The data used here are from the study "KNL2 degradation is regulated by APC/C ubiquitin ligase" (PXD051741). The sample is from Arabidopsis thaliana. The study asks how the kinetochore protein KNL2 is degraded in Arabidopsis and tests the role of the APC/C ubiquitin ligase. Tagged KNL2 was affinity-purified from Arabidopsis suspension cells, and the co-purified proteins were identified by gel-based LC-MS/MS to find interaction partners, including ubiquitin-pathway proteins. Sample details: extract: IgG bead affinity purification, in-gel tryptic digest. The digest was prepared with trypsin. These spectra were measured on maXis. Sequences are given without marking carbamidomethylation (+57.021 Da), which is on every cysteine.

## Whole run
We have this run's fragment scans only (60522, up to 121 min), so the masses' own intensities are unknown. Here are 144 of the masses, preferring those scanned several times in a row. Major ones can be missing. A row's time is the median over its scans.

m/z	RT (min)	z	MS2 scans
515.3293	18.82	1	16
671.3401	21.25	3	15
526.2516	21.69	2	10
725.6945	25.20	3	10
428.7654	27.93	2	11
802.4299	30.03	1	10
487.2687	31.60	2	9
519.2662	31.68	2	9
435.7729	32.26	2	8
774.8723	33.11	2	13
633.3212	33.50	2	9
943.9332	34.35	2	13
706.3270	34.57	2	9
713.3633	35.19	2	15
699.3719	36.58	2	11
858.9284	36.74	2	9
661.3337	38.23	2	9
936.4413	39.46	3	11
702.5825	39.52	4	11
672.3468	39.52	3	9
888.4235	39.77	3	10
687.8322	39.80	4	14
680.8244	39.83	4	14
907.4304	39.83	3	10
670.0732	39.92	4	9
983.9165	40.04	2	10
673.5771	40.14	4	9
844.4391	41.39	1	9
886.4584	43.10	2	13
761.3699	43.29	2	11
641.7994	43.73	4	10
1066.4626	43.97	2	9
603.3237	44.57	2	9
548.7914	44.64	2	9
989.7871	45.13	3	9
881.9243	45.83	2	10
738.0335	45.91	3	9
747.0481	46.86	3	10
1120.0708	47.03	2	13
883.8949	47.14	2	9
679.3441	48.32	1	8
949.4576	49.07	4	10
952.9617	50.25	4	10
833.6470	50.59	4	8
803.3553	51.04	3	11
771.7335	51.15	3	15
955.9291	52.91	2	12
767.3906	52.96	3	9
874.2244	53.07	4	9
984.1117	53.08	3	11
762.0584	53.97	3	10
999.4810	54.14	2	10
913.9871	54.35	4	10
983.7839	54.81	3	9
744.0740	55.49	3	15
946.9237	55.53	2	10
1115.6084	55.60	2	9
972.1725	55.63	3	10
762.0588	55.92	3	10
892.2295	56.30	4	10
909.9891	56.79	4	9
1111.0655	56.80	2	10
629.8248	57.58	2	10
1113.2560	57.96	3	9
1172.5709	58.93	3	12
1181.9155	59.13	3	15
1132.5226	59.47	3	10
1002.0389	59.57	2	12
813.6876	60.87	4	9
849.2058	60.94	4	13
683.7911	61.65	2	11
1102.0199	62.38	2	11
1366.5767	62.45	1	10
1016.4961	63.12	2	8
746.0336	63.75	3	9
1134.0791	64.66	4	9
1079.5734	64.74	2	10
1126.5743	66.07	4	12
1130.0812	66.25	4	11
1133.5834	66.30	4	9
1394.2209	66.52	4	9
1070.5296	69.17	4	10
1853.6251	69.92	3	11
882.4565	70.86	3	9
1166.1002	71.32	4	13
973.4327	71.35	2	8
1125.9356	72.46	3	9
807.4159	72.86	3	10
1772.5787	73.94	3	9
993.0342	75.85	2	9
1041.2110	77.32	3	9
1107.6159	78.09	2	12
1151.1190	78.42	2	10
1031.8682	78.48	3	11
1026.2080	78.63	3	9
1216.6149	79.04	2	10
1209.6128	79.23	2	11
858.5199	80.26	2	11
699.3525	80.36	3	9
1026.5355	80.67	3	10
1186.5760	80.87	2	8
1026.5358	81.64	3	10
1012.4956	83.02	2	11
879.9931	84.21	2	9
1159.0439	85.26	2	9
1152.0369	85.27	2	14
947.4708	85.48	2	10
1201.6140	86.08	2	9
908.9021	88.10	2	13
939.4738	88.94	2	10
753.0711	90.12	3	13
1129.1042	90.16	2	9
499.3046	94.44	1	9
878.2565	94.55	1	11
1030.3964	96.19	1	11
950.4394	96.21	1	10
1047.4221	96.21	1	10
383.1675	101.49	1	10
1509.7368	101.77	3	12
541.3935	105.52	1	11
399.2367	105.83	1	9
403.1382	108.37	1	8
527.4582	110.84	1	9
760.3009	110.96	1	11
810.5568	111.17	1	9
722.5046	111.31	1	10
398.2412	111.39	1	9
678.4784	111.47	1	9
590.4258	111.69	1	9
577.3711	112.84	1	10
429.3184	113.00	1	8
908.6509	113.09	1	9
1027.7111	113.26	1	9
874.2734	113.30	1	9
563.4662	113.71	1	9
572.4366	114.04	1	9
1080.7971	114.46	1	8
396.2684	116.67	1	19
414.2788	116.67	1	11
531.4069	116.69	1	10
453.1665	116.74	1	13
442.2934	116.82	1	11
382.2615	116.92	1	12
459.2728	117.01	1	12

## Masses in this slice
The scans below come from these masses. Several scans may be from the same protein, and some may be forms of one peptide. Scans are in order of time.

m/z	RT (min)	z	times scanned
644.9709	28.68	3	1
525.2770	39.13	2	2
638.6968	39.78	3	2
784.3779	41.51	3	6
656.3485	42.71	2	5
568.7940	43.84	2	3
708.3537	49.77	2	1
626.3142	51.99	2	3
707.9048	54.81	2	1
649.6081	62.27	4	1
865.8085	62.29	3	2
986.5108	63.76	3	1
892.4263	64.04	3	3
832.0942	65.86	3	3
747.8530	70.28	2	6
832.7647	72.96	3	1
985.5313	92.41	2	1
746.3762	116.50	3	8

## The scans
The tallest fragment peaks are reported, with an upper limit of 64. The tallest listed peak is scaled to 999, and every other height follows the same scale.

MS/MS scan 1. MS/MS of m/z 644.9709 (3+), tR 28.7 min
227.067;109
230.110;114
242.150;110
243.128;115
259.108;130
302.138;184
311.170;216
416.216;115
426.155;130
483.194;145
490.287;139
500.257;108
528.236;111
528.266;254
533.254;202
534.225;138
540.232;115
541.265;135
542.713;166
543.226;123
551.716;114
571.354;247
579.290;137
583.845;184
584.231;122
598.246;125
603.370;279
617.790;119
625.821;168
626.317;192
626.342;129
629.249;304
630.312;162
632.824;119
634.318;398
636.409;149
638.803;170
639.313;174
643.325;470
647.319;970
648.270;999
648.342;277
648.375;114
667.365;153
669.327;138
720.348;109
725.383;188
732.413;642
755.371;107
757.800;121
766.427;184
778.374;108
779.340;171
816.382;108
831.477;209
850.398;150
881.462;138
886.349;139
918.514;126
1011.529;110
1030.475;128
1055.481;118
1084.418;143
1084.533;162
Top candidate: SSETHSEQESVEIEITK
Confidence: strong, 90%
Protein: Dynamin-related protein 3B (DRP3B, Q8LFT2)
Marked peaks: 490.287 (y4); 603.370 (y5); 732.413 (y6); 831.477 (y7); 918.514 (y8); 629.249 (b6); 886.349 (b8); 551.716 (b10++); 1084.418 (b10-H2O); 542.713 (b10-H2O++)

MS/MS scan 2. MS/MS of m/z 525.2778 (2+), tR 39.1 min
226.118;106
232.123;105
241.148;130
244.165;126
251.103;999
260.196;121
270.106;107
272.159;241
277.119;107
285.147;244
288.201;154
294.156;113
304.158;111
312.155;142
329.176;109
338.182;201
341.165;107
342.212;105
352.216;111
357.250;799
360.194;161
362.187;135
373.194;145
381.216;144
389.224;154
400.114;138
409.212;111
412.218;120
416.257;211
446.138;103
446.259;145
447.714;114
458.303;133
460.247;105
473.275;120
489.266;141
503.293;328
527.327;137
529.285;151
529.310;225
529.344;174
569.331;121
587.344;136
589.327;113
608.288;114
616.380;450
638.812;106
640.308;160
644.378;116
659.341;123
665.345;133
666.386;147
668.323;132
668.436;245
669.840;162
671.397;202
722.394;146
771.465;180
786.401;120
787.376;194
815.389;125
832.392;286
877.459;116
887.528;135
Top candidate: DYAIETPLK
Confidence: very strong, 99%
Protein: Alpha-amylase 3, chloroplastic (AMY3, Q94A41)
Marked peaks: 260.196 (y2); 357.250 (y3); 458.303 (y4); 587.344 (y5); 771.465 (y7); 569.331 (y5-H2O); 251.103 (a2)

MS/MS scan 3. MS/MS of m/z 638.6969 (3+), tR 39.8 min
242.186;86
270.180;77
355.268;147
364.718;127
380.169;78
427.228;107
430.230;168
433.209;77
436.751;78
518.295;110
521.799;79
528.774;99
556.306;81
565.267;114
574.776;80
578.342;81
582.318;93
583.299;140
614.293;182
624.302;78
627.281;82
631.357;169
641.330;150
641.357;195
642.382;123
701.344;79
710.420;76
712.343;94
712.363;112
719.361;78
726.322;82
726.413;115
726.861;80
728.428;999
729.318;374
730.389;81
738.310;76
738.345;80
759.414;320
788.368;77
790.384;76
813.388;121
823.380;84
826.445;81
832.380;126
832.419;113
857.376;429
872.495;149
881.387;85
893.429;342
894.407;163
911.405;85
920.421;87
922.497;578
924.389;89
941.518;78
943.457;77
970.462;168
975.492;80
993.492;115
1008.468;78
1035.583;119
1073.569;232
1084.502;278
Top candidate: KGFGALGQLSNIPLKQDK
Confidence: strong, 90%
Protein: Alpha-amylase 3, chloroplastic (AMY3, Q94A41)
Marked peaks: 518.295 (y4); 728.428 (y6); 364.718 (y6++); 521.799 (y9++); 578.342 (y10++); 642.382 (y11++); 631.357 (b7); 759.414 (b8); 872.495 (b9); 436.751 (b9++); 1073.569 (b11); 710.420 (y6-H2O); 941.518 (b10-H2O); 528.774 (b11-NH3++)
Probably co-isolated: IKIPLPPVDER (2+, m/z 638.88): 242.186 (b2); 355.268 (b3); 712.363 (y6); 922.497 (y8); 1035.583 (y9)

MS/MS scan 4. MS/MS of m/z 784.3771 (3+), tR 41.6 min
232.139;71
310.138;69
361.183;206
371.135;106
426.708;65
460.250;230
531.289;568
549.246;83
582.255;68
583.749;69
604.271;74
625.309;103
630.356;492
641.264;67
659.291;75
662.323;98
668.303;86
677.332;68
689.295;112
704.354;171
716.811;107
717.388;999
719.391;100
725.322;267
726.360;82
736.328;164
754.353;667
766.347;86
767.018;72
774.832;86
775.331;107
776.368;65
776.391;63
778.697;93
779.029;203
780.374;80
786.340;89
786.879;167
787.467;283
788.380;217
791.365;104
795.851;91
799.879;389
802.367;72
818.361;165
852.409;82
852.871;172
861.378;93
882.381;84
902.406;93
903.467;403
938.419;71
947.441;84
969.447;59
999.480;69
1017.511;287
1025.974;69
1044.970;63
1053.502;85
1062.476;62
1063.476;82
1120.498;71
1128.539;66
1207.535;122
Top candidate: IGPGHYEPPNGSQNWSVAVEGR
Confidence: strong, 90%
Protein: Alpha-amylase 3, chloroplastic (AMY3, Q94A41)
Marked peaks: 232.139 (y2); 361.183 (y3); 460.250 (y4); 531.289 (y5); 630.356 (y6); 717.388 (y7); 903.467 (y8); 1017.511 (y9); 625.309 (b6); 754.353 (b7); 861.378 (b16++); 1128.539 (y10-NH3); 659.291 (b13-NH3++); 852.871 (b16-NH3++); 902.406 (b17-NH3++); 726.360 (a7); 778.697 (precursor-NH3+++); 779.029 (precursor-NH3+++ iso1)

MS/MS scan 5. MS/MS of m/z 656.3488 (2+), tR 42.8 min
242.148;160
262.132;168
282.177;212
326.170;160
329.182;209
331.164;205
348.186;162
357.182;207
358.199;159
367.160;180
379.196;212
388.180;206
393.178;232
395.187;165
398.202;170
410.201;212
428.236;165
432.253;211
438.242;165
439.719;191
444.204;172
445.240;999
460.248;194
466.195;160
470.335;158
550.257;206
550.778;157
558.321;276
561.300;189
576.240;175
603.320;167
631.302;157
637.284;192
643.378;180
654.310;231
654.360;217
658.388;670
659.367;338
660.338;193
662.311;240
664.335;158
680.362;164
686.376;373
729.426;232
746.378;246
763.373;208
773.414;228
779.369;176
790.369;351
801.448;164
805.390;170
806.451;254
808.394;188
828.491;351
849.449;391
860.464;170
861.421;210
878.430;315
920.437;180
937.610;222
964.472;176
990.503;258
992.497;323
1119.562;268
Top candidate: TLFTYGALPSNK
Confidence: strong, 90%
Protein: Protein argonaute 4 (AGO4, Q9ZVD5)
Marked peaks: 348.186 (y3); 445.240 (y4); 558.321 (y5); 686.376 (y7); 849.449 (y8); 331.164 (y3-NH3)

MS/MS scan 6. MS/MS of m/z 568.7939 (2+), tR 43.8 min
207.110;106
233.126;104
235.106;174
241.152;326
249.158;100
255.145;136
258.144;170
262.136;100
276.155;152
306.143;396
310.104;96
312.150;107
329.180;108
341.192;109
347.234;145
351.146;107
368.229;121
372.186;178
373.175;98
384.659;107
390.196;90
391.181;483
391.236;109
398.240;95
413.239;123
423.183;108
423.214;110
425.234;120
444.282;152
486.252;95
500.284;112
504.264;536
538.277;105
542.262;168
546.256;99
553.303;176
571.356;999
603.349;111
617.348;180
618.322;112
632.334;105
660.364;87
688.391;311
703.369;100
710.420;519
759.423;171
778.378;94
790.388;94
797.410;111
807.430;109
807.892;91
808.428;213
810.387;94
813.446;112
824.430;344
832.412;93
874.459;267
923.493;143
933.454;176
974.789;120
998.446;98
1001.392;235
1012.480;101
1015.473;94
Top candidate: DVYAAIIDEK
Confidence: very strong, 99%
Protein: Alpha-amylase 3, chloroplastic (AMY3, Q94A41)
Marked peaks: 276.155 (y2); 391.181 (y3); 504.264 (y4); 617.348 (y5); 688.391 (y6); 759.423 (y7); 258.144 (y2-H2O); 373.175 (y3-H2O); 486.252 (y4-H2O); 306.143 (internal-YAA); 413.239 (internal-AIID)

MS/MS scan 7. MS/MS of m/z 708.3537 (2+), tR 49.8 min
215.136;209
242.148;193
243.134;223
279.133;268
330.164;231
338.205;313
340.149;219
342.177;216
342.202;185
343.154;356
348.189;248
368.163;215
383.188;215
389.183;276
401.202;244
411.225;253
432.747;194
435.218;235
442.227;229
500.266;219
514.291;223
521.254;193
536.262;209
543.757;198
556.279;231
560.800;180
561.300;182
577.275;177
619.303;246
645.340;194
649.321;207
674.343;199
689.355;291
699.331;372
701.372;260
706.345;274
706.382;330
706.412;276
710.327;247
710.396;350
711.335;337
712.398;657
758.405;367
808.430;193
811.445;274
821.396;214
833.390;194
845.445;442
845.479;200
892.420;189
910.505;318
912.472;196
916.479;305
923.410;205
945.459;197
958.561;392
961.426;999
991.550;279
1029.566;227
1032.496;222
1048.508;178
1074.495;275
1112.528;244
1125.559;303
Top candidate: ELLVDFYTSSNK
Confidence: very strong, 98%
Protein: Protein argonaute 4 (AGO4, Q9ZVD5)
Marked peaks: 348.189 (y3); 435.218 (y4); 536.262 (y5); 699.331 (y6); 961.426 (y8); 243.134 (b2); 338.205 (b3-H2O); 215.136 (a2)

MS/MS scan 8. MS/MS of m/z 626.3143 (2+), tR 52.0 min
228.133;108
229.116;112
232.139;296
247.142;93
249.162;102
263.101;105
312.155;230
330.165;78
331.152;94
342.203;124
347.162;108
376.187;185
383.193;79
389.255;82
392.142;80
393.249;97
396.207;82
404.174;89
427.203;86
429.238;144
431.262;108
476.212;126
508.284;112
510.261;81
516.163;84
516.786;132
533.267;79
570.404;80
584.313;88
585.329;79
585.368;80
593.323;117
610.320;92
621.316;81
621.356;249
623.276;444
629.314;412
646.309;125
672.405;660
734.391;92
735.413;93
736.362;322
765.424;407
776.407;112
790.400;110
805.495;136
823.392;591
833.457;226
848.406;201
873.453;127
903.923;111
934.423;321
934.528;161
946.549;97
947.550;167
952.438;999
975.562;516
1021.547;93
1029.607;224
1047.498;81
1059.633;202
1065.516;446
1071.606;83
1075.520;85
Top candidate: SVIESLFEDGR
Confidence: very strong, 99%
Protein: Large ribosomal subunit protein mL102 (rPPR5) (At2g37230, Q9ZUU3)
Marked peaks: 232.139 (y2); 347.162 (y3); 476.212 (y4); 623.276 (y5); 736.362 (y6); 823.392 (y7); 952.438 (y8); 1065.516 (y9); 533.267 (y9++); 429.238 (b4); 776.407 (b7); 934.423 (y8-H2O); 1047.498 (y9-H2O); 312.155 (internal-IES-H2O); 330.165 (internal-IES); 342.203 (internal-VIE); 392.142 (internal-FED)
Probably co-isolated: LNSEAIIDFVK (2+, m/z 624.84): 228.133 (b2); 393.249 (y3); 621.356 (y5); 934.528 (y8); 1021.547 (y9)

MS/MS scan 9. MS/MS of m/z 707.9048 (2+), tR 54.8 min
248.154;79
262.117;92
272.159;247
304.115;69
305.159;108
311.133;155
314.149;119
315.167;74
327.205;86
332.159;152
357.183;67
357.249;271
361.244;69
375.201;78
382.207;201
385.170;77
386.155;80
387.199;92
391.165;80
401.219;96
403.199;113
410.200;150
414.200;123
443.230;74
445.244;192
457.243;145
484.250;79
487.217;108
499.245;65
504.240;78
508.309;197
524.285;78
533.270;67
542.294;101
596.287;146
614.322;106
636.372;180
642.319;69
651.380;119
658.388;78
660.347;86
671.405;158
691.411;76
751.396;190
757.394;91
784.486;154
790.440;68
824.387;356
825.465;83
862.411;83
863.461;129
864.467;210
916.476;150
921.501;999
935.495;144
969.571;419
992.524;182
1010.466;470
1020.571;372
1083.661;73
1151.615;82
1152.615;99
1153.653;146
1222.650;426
Top candidate: GFGALGQLSNIPLK
Confidence: strong, 90%
Protein: Alpha-amylase 3, chloroplastic (AMY3, Q94A41)
Marked peaks: 357.249 (y3); 671.405 (y6); 784.486 (y7); 969.571 (y9); 262.117 (b3)

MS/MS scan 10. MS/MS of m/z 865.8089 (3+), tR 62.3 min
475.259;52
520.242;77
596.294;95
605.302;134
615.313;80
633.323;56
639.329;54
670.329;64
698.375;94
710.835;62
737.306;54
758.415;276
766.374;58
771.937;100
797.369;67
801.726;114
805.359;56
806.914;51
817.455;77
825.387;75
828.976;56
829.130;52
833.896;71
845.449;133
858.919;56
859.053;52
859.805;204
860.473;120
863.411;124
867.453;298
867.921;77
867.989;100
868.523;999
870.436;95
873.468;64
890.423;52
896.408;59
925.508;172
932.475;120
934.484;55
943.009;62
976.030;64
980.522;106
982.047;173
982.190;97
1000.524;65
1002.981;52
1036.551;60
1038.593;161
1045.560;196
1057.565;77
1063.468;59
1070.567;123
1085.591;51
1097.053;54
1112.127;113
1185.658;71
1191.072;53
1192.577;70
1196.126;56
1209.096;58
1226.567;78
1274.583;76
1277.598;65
Top candidate: EATAFLLDVLKPNLPEHAFLQTK
Confidence: strong, 90%
Protein: Clathrin heavy chain 1 (CHC1, Q0WNJ6)
Marked peaks: 1070.567 (y9); 867.989 (y15++); 925.508 (y16++); 982.047 (y17++); 1038.593 (y18++); 1112.127 (y19++); 520.242 (b5); 633.323 (b6); 980.522 (b18++); 615.313 (b6-H2O); 698.375 (b13-NH3++); 1045.560 (b19-NH3++); 859.805 (precursor-H2O+++)

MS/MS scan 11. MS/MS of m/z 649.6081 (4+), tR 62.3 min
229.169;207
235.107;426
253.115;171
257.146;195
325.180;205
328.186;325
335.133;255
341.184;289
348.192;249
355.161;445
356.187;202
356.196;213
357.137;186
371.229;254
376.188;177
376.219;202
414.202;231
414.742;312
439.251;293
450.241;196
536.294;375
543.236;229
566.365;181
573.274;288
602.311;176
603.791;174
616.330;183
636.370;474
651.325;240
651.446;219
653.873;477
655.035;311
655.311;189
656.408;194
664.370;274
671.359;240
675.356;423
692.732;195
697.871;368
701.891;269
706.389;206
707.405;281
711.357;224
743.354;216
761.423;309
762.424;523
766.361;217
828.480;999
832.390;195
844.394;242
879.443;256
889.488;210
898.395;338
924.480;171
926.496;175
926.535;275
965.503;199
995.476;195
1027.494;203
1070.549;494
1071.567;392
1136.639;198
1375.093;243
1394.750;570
Top candidate: EATAFLLDVLKPNLPEHAFLQTK
Confidence: strong, 90%
Protein: Clathrin heavy chain 1 (CHC1, Q0WNJ6)
Marked peaks: 376.219 (y3); 636.370 (y5); 707.405 (y6); 325.180 (y8+++); 1070.549 (y9); 1394.750 (y12); 697.871 (y12++); 655.035 (y17+++); 692.732 (y18+++); 355.161 (b4-H2O)

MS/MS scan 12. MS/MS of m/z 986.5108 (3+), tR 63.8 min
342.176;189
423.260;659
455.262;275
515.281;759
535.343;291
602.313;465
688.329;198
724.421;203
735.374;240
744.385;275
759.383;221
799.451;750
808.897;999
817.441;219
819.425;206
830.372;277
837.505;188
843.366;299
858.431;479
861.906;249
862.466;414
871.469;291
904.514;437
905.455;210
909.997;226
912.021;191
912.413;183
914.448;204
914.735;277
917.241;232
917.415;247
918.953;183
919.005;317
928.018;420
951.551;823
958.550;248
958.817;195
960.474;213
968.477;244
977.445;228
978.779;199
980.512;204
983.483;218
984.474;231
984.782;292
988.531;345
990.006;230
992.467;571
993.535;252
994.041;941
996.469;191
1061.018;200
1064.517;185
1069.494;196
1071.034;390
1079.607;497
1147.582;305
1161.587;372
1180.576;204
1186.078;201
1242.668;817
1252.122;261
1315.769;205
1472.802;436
Top candidate: NNLLNKPFSETTQEVYQNLSTIYLK
Confidence: strong, 90%
Protein: Dynamin-related protein 3B (DRP3B, Q8LFT2)
Marked peaks: 423.260 (y3); 724.421 (y6); 837.505 (y7); 951.551 (y8); 1079.607 (y9); 1242.668 (y10); 342.176 (b3); 455.262 (b4); 744.385 (b13++); 808.897 (b14++); 858.431 (b15++); 1061.018 (b18++); 735.374 (b13-H2O++); 980.512 (precursor-H2O+++)

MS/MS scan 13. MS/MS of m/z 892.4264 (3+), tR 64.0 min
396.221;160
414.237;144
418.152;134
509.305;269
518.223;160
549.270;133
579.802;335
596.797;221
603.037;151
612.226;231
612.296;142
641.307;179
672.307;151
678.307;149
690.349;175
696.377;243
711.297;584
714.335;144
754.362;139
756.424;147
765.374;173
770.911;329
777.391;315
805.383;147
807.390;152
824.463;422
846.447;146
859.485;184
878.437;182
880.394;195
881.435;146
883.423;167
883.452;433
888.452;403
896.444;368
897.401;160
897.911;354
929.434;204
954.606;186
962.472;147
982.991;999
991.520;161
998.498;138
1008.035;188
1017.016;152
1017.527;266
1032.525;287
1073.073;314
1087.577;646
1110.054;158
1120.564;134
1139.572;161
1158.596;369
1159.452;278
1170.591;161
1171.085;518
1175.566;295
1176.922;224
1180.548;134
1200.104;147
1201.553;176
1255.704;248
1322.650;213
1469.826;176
Top candidate: GEDFYVPFLTSSSSPVETEAAQVSK
Confidence: weak, 60%
Alternatives: another sequence or form [weak, 40%]
Protein: Alpha-amylase 3, chloroplastic (AMY3, Q94A41), if the peptide is right
Marked peaks: 962.472 (y9); 1158.596 (y11); 579.802 (y11++); 982.991 (y19++); 1032.525 (y20++); 612.226 (b5); 711.297 (b6)

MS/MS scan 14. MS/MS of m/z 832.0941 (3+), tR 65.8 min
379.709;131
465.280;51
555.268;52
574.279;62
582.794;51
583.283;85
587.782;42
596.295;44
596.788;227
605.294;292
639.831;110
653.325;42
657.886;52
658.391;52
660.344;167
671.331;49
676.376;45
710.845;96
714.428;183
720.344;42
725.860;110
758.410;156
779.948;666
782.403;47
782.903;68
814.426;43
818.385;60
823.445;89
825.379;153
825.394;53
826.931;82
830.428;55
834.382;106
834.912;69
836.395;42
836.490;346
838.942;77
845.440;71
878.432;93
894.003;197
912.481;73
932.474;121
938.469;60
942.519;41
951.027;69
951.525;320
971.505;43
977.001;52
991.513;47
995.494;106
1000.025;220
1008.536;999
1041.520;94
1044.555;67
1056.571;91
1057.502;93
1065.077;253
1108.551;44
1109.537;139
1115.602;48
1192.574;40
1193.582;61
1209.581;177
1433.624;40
Top candidate: LGEIEEFILMPNVANLQHVGDR
Confidence: strong, 90%
Protein: Clathrin heavy chain 1 (CHC1, Q0WNJ6) (or a close relative)
Marked peaks: 583.283 (y5); 938.469 (y8); 660.344 (y12++); 725.860 (y13++); 782.403 (y14++); 838.942 (y15++); 912.481 (y16++); 977.001 (y17++); 1041.520 (y18++); 671.331 (b6); 818.385 (b7); 1044.555 (b9); 991.513 (y9-H2O); 830.428 (y15-NH3++); 782.903 (y14++ iso1)

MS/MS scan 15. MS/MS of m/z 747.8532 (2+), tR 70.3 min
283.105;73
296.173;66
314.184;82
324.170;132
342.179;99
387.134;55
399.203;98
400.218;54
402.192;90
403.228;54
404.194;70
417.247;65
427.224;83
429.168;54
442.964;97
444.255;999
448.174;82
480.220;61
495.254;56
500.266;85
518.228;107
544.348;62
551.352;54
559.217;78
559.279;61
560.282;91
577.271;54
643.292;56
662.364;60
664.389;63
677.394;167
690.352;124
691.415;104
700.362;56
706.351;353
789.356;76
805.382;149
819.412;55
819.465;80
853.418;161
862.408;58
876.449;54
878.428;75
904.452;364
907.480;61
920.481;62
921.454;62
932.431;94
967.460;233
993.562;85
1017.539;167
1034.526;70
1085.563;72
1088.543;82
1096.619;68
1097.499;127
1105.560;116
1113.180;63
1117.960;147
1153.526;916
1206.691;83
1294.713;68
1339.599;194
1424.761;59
Top candidate: NGAVDASPVQMYSR
Confidence: weak, 60%
Alternatives: another sequence or form [weak, 40%]
Protein: O-fucosyltransferase 8 (OFUT8, F4HZX7), if the peptide is right
Marked peaks: 967.460 (y8); 1153.526 (y10); 577.271 (y10++); 342.179 (b4); 862.408 (y7-H2O); 324.170 (b4-H2O); 921.454 (b10-H2O); 314.184 (a4)

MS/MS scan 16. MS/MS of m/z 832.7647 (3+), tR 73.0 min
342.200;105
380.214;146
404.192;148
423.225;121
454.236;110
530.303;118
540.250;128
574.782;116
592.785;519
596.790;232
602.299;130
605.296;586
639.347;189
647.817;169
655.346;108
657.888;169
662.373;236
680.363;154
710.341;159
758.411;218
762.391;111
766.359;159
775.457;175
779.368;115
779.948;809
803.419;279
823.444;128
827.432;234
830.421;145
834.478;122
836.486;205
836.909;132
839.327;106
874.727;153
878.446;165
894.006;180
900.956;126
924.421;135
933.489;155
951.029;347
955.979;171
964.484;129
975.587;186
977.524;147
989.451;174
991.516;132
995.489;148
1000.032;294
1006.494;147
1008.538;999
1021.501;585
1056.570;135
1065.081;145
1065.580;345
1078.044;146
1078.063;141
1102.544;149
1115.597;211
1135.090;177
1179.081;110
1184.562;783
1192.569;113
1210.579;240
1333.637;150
Top candidate: IDLLNQN[Deamidated]GHTADLDSLLSVLSEK
Confidence: moderate, 80%
Alternatives: another sequence or form [very weak, 20%]
Protein: Large ribosomal subunit protein mL102 (rPPR5) (At2g37230, Q9ZUU3), if the peptide is right
Marked peaks: 662.373 (y6); 775.457 (y7); 975.587 (y9); 964.484 (y18++); 1021.501 (y19++); 1078.044 (y20++); 342.200 (b3); 1006.494 (b9); 955.979 (y18-NH3++); 680.363 (b6-NH3); 989.451 (b9-NH3); 1102.544 (b21-NH3++)

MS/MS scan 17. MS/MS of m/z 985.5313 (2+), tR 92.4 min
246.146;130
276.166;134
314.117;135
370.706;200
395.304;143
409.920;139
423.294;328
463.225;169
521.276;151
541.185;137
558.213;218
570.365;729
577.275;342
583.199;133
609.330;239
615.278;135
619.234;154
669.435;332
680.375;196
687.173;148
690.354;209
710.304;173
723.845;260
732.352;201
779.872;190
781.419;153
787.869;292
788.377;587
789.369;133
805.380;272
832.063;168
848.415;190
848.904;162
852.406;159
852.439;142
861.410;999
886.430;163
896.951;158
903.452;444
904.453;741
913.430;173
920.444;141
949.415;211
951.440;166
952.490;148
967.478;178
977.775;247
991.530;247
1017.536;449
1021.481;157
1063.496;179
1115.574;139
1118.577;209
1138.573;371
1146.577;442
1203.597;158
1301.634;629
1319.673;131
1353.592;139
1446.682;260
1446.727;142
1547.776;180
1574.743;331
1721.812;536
Top candidate: [Delta:H(2)C(2)]-LGLLFVYDLETASAIYR
Confidence: weak, 40%
Alternatives: another sequence or form [weak, 60%]
Protein: Clathrin heavy chain 1 (CHC1, Q0WNJ6) (or a close relative), if the peptide is right
Marked peaks: 609.330 (y5); 680.375 (y6); 781.419 (y7); 1138.573 (y10); 1301.634 (y11); 1547.776 (y13); 423.294 (b4); 570.365 (b5); 669.435 (b6); 395.304 (a4)

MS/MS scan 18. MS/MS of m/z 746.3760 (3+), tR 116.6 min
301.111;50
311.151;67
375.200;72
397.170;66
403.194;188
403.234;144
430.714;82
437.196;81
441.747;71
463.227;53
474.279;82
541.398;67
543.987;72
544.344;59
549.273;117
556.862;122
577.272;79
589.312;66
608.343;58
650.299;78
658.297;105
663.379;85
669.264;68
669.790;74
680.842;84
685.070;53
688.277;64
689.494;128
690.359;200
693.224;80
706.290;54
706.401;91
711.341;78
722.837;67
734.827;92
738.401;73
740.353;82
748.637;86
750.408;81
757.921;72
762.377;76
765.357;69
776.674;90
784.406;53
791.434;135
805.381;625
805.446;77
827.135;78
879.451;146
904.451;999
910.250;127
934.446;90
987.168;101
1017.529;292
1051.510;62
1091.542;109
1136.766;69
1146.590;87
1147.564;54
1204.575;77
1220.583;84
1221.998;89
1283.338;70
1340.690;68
Top candidate: no reliable match

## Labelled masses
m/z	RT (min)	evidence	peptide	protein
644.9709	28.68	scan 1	SSETHSEQESVEIEITK	DRP3B
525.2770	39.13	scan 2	DYAIETPLK	AMY3
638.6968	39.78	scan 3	KGFGALGQLSNIPLKQDK	AMY3
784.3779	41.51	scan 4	IGPGHYEPPNGSQNWSVAVEGR	AMY3
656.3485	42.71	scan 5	TLFTYGALPSNK	AGO4
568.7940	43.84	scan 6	DVYAAIIDEK	AMY3
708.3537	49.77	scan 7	ELLVDFYTSSNK	AGO4
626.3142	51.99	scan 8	SVIESLFEDGR	At2g37230
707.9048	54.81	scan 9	GFGALGQLSNIPLK	AMY3
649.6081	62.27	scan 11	EATAFLLDVLKPNLPEHAFLQTK	CHC1
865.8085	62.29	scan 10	EATAFLLDVLKPNLPEHAFLQTK	CHC1
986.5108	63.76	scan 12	NNLLNKPFSETTQEVYQNLSTIYLK	DRP3B
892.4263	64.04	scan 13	GEDFYVPFLTSSSSPVETEAAQVSK (uncertain)	AMY3, if the peptide is right
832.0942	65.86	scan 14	LGEIEEFILMPNVANLQHVGDR	CHC1 (or a close relative)
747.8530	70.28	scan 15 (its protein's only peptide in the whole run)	NGAVDASPVQMYSR (uncertain)	OFUT8, if the peptide is right (rests on one peptide)
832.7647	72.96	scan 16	IDLLNQN[Deamidated]GHTADLDSLLSVLSEK (uncertain)	At2g37230, if the peptide is right
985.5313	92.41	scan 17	[Delta:H(2)C(2)]-LGLLFVYDLETASAIYR (only a guess)	CHC1 (or a close relative), if the peptide is right
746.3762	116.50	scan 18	no label	-

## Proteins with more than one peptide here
- Scans 1 and 12: 2 peptides of Dynamin-related protein 3B (DRP3B, Q8LFT2). These scans cover residues 610-634 and 642-658 of its 780 residues.
- Scans 2, 3, 4, 6 and 9: 5 peptides of Alpha-amylase 3, chloroplastic (AMY3, Q94A41). These scans cover residues 157-165, 228-245, 844-853 and 858-879 of its 887 residues. Scan 13 may belong here too.
- Scans 5 and 7: 2 peptides of Protein argonaute 4 (AGO4, Q9ZVD5). These scans cover residues 135-146 and 720-731 of its 924 residues.
- Scans 10, 11 and 14: 2 peptides of Clathrin heavy chain 1 (CHC1, Q0WNJ6). These scans cover residues 575-597 and 1197-1218 of its 1705 residues. 1 of the peptides could also come from a close relative. Scan 17 may belong here too.